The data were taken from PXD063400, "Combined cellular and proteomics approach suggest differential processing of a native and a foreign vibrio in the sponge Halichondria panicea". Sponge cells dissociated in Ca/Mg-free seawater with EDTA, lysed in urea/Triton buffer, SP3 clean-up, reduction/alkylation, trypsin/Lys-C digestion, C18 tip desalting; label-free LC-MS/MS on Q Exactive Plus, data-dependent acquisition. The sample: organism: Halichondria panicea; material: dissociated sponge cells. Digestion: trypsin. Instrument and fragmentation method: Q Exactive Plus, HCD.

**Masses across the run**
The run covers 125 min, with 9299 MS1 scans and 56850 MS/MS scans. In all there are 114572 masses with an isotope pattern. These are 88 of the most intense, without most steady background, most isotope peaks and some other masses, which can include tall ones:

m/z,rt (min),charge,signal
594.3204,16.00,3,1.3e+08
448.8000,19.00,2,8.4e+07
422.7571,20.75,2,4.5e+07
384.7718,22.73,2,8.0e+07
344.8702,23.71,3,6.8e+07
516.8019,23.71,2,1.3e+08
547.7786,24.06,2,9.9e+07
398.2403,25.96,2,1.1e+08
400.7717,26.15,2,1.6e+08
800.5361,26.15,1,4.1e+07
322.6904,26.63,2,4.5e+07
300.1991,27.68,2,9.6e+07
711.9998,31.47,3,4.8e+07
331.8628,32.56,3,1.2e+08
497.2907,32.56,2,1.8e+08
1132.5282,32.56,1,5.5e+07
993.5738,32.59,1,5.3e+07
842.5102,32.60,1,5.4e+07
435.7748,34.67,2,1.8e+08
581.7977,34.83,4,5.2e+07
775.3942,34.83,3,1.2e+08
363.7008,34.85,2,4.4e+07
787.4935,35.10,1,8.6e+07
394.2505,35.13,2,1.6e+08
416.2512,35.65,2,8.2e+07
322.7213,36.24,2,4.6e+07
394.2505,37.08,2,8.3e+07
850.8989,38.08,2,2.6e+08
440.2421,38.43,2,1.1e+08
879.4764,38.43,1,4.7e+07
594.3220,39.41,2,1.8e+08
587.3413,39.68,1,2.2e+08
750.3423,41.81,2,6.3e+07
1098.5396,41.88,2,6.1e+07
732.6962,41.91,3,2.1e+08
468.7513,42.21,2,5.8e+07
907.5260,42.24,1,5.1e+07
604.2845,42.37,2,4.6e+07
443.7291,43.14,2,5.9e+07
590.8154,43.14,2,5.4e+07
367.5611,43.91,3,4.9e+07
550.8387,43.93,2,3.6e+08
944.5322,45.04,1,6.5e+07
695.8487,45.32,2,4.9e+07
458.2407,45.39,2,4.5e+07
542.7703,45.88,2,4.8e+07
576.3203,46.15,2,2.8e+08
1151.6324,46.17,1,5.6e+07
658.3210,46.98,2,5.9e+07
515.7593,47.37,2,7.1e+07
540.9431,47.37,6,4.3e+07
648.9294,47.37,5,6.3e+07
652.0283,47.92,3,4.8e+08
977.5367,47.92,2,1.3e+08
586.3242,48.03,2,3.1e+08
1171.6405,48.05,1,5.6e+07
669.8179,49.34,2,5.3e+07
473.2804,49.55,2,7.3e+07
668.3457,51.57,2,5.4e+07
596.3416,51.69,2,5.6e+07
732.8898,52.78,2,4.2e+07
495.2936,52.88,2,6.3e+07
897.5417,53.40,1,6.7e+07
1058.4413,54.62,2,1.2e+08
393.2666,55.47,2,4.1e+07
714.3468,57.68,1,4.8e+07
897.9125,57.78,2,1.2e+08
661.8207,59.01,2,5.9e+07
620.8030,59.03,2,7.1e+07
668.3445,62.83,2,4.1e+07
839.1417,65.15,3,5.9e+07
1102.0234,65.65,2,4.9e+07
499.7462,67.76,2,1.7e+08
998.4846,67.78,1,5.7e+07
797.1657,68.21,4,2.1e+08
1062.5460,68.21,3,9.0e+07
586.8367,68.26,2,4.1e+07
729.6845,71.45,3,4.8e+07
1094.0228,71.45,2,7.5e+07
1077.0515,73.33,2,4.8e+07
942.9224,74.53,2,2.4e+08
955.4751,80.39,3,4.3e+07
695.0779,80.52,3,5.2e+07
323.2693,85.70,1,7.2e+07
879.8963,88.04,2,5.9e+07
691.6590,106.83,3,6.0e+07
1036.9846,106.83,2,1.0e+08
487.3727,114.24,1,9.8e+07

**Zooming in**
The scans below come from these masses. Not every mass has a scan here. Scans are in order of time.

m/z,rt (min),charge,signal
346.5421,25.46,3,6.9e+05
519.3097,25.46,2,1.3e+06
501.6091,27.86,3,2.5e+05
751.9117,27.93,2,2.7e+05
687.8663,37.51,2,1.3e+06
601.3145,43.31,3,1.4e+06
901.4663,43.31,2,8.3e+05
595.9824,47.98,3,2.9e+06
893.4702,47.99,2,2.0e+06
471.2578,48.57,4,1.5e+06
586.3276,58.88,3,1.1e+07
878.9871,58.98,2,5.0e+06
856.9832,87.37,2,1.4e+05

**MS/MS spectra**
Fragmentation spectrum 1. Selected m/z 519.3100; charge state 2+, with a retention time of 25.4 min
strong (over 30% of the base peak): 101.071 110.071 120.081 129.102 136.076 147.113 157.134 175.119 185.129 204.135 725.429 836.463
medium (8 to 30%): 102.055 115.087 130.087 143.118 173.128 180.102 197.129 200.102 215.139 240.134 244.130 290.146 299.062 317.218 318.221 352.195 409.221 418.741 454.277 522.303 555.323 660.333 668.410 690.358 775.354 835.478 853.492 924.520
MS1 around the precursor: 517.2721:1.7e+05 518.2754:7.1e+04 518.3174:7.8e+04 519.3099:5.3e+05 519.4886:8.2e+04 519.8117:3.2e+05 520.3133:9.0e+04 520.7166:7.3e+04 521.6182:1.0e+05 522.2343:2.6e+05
Ranking:
  IAQGLTHLGK	high
Matched peaks:
101.071: Imm-Q
110.071: Imm-H
129.102: y1-H2O
130.087: y1-NH3
147.113: y1
157.134: a2
185.129: b2
197.129: int LT-H2O
200.102: int AQ
204.135: y2
215.139: int LT
317.218: y3
352.195: b4-H2O
409.221: int GLTH
418.741: y8-NH3^2
454.277: y4
555.323: y5
668.410: y6
725.429: y7
835.478: y8-H2O
836.463: y8-NH3
853.492: y8
924.520: y9

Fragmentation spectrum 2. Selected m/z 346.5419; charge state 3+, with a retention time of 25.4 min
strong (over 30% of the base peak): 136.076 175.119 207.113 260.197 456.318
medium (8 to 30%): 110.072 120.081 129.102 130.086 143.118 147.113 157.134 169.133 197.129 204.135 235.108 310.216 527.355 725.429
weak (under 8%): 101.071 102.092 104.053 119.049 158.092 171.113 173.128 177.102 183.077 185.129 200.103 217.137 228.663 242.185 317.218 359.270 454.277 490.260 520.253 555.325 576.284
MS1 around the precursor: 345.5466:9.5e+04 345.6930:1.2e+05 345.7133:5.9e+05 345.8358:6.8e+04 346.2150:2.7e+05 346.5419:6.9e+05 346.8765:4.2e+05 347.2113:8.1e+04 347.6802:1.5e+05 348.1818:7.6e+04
The same neutral mass as scan 1, in a different charge state and at about the same time. Shared peaks include that scan's b2, y1, y2, y3, y4, y5 and y7.
Ranking:
  IAQGLTHLGK	high
Matched peaks:
101.071: Imm-Q
110.072: Imm-H
129.102: y1-H2O
130.086: y1-NH3
147.113: y1
157.134: a2
185.129: b2
204.135: y2
317.218: y3
454.277: y4
555.325: y5
725.429: y7

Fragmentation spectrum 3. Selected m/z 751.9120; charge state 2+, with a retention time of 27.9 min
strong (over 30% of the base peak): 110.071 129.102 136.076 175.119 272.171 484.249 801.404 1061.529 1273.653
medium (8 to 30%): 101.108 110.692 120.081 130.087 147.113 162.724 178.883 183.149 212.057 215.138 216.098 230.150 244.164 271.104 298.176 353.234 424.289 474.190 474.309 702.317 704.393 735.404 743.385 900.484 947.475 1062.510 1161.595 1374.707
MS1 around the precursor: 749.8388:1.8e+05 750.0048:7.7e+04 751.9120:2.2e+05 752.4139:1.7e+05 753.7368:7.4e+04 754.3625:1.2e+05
Ranking:
  KTIVNNESSEILR	high
Matched peaks:
101.108: a1
175.119: y1
230.150: b2
424.289: b4-H2O
704.393: y6
743.385: precursor-NH3^2
947.475: y8
1061.529: y9
1273.653: y11
1374.707: y12

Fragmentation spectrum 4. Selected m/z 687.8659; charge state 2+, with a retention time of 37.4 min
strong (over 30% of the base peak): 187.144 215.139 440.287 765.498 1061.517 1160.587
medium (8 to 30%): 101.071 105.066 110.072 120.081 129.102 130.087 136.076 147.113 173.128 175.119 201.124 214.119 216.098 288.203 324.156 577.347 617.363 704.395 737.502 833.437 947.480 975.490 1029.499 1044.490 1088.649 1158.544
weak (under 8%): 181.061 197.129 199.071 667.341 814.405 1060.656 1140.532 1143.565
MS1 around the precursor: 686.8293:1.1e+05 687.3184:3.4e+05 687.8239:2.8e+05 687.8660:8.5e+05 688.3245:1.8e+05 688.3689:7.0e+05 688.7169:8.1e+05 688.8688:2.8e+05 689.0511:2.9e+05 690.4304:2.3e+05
Relative to scan 3, this peptide measures about 128.09 Da lighter. Shared peaks include that scan's y1, y6, y8 and y9.
Ranking:
  TIVNNESSEILR	high
Matched peaks:
175.119: y1
187.144: a2
197.129: b2-H2O
214.119: int VN
215.139: b2
288.203: y2
617.363: y5
704.395: y6
833.437: y7
947.480: y8
1044.490: y9-NH3
1061.517: y9
1143.565: y10-NH3
1160.587: y10

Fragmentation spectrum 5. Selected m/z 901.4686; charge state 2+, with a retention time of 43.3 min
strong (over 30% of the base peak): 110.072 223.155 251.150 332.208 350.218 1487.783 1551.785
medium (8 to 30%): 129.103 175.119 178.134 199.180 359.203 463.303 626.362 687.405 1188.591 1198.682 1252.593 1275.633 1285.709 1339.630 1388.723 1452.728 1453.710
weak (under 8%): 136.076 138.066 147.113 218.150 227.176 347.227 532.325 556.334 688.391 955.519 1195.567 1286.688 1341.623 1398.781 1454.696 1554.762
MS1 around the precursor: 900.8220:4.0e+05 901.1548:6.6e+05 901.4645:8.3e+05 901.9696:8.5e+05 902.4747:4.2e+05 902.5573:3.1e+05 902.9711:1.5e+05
Ranking:
  HIVLSGGTTM(+15.99)YPGLPSR	high
Matched peaks:
110.072: Imm-H
136.076: Imm-Y
175.119: y1
223.155: a2
251.150: b2
332.208: b3-H2O
350.218: b3
359.203: y3
463.303: b4
532.325: b5-H2O
626.362: y6
1195.567: y11
1252.593: y12
1275.633: y13-CH4SO
1339.630: y13
1388.723: y14-CH4SO
1487.783: y15-CH4SO
1551.785: y15

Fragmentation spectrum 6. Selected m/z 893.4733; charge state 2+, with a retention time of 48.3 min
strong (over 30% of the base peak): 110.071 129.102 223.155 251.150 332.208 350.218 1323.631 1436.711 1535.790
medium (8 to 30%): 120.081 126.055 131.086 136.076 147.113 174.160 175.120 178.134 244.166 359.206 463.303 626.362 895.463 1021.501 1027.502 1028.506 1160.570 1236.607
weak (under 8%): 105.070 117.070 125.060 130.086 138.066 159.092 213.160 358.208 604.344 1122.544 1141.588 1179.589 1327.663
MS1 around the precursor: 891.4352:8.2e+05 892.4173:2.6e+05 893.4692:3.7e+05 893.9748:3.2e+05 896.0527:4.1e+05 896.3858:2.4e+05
Relative to scan 5, the neutral mass is about 15.99 Da lighter. Recurring here: that scan's b2, b3, b4, y1, y3 and y6. Shifted by that mass: that scan's y11 to 1179.589, y12 to 1236.607, y13 to 1323.631, y15 to 1535.790.
Ranking:
  HIVLSGGTTMYPGLPSR	high
Matched peaks:
110.071: Imm-H
136.076: Imm-Y
175.120: y1
213.160: int IV
223.155: a2
251.150: b2
332.208: b3-H2O
350.218: b3
359.206: y3
463.303: b4
626.362: y6
1021.501: y9
1122.544: y10
1160.570: b11
1179.589: y11
1236.607: y12
1323.631: y13
1436.711: y14
1535.790: y15

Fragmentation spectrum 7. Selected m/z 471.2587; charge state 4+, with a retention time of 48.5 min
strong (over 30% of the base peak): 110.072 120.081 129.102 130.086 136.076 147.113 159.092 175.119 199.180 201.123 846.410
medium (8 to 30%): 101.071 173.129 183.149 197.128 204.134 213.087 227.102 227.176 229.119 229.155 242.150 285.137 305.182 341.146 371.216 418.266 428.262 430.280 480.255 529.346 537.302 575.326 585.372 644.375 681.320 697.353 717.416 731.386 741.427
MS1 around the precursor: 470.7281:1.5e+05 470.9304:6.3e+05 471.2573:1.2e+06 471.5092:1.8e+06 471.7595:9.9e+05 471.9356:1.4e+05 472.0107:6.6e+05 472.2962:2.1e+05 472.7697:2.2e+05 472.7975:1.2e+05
Ranking:
  DLKPENLLLDEQNNVK	medium
Matched peaks:
101.071: Imm-Q
129.102: y1-H2O
130.086: y1-NH3
147.113: y1
201.123: a2
229.119: b2
229.155: y2-NH3
341.146: int PEN
697.353: b6
846.410: y7

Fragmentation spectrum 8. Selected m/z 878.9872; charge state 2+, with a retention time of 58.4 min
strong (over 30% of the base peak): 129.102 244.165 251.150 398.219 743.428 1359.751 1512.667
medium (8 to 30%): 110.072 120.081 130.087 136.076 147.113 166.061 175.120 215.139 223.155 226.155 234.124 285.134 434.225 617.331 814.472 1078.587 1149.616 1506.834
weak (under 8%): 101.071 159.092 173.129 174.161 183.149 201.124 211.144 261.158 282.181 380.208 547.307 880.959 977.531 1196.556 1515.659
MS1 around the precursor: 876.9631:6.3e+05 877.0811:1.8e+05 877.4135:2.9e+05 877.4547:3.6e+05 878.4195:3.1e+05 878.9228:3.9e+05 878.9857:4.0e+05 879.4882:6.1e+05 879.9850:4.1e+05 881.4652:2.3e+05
Ranking:
  IHFPLATFSPVISAEK	high
Matched peaks:
110.072: Imm-H
120.081: Imm-F
129.102: y1-H2O
130.087: y1-NH3
147.113: y1
173.129: int IS-CO
183.149: int PL-CO
201.124: int IS
211.144: int PL
223.155: a2
251.150: b2
282.181: int PLA
285.134: int HF
380.208: b3-H2O
398.219: b3
434.225: y4
547.307: y5
617.331: int PLATFS
743.428: y7
977.531: y9
1078.587: y10
1149.616: y11
1359.751: y13

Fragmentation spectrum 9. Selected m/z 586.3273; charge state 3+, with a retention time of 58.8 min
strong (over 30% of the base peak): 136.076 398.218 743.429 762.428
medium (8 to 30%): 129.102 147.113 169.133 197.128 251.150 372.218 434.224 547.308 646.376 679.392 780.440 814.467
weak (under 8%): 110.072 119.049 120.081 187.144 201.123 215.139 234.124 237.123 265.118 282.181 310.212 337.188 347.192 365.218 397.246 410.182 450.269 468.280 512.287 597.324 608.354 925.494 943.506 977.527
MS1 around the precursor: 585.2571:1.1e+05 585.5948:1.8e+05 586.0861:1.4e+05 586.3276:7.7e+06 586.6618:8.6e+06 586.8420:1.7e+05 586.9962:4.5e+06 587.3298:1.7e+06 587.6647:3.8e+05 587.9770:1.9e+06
The same neutral mass as scan 8, in a different charge state and at about the same time. The peaks in common include scan 8's b2, b3, y1, y4, y5, y7 and y9.
Ranking:
  IHFPLATFSPVISAEK	high
Matched peaks:
110.072: Imm-H
120.081: Imm-F
129.102: y1-H2O
147.113: y1
169.133: int PV-CO
197.128: int PV
201.123: int IS
251.150: b2
282.181: int PLA
310.212: int PVI
347.192: y3
372.218: y7^2
397.246: int SPVI
398.218: b3
434.224: y4
468.280: int PVISA
547.308: y5
597.324: int PVISAE
608.354: b5
646.376: y6
679.392: b6
743.429: y7
762.428: b7-H2O
780.440: b7
977.527: y9

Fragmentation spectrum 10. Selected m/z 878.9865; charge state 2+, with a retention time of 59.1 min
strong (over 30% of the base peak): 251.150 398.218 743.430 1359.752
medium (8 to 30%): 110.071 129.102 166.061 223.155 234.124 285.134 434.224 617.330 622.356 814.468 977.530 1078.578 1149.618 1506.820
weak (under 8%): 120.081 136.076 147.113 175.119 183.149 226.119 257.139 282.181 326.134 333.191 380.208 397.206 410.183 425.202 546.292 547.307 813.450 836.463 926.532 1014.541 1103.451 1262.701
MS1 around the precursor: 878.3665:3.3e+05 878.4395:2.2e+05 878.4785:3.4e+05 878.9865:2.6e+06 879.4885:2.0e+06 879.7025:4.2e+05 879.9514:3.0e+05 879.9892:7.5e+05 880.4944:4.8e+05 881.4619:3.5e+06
The same precursor as scan 8. Shared peaks include that scan's y1, y4, y5, y7, y9, y10, y11 and y13.
Ranking:
  IHFPLATFSPVISAEK	high
Matched peaks:
110.071: Imm-H
120.081: Imm-F
129.102: y1-H2O
147.113: y1
223.155: a2
251.150: b2
257.139: int HF-CO
282.181: int PLA
285.134: int HF
380.208: b3-H2O
398.218: b3
434.224: y4
547.307: y5
617.330: int PLATFS
743.430: y7
977.530: y9
1014.541: b9
1078.578: y10
1149.618: y11
1262.701: y12
1359.752: y13
1506.820: y14

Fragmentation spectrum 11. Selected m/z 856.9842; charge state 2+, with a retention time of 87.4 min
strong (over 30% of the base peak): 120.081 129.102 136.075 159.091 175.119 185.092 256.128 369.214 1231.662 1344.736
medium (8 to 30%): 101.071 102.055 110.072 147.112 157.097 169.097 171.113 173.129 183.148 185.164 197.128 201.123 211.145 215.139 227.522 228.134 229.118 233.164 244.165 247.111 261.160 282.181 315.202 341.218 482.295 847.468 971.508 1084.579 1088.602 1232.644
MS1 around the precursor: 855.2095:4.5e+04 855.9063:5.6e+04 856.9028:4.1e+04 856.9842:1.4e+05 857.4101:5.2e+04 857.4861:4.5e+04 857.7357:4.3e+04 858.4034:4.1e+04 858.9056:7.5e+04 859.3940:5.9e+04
Ranking:
  SPAIIFIDEIDAIAPK	medium
  SPAILFIDEIDAIAPK	very low
The I/L forms fit the peaks equally well.
Matched peaks (best match):
102.055: Imm-E
120.081: Imm-F
129.102: y1-H2O
147.112: y1
157.097: a2
169.097: int PA
185.092: b2
201.123: int ID-CO
228.134: a3
229.118: int ID
233.164: int IF-CO
244.165: y2
256.128: b3
261.160: int IF
282.181: int PAI
315.202: y3
341.218: a4
369.214: b4
482.295: b5
971.508: y9
1084.579: y10
1231.662: y11
1344.736: y12

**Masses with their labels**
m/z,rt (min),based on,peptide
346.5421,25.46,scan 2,IAQGLTHLGK
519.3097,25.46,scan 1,IAQGLTHLGK
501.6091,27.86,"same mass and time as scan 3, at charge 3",KTIVNNESSEILR
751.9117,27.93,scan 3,KTIVNNESSEILR
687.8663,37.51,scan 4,TIVNNESSEILR
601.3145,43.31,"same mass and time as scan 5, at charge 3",HIVLSGGTTM(+15.99)YPGLPSR
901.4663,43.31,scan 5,HIVLSGGTTM(+15.99)YPGLPSR
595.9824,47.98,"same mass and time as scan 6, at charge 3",HIVLSGGTTMYPGLPSR
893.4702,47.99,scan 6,HIVLSGGTTMYPGLPSR
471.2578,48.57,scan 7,DLKPENLLLDEQNNVK (uncertain)
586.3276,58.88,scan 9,IHFPLATFSPVISAEK
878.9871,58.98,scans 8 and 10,IHFPLATFSPVISAEK
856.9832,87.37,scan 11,SPAIIFIDEIDAIAPK (I or L uncertain)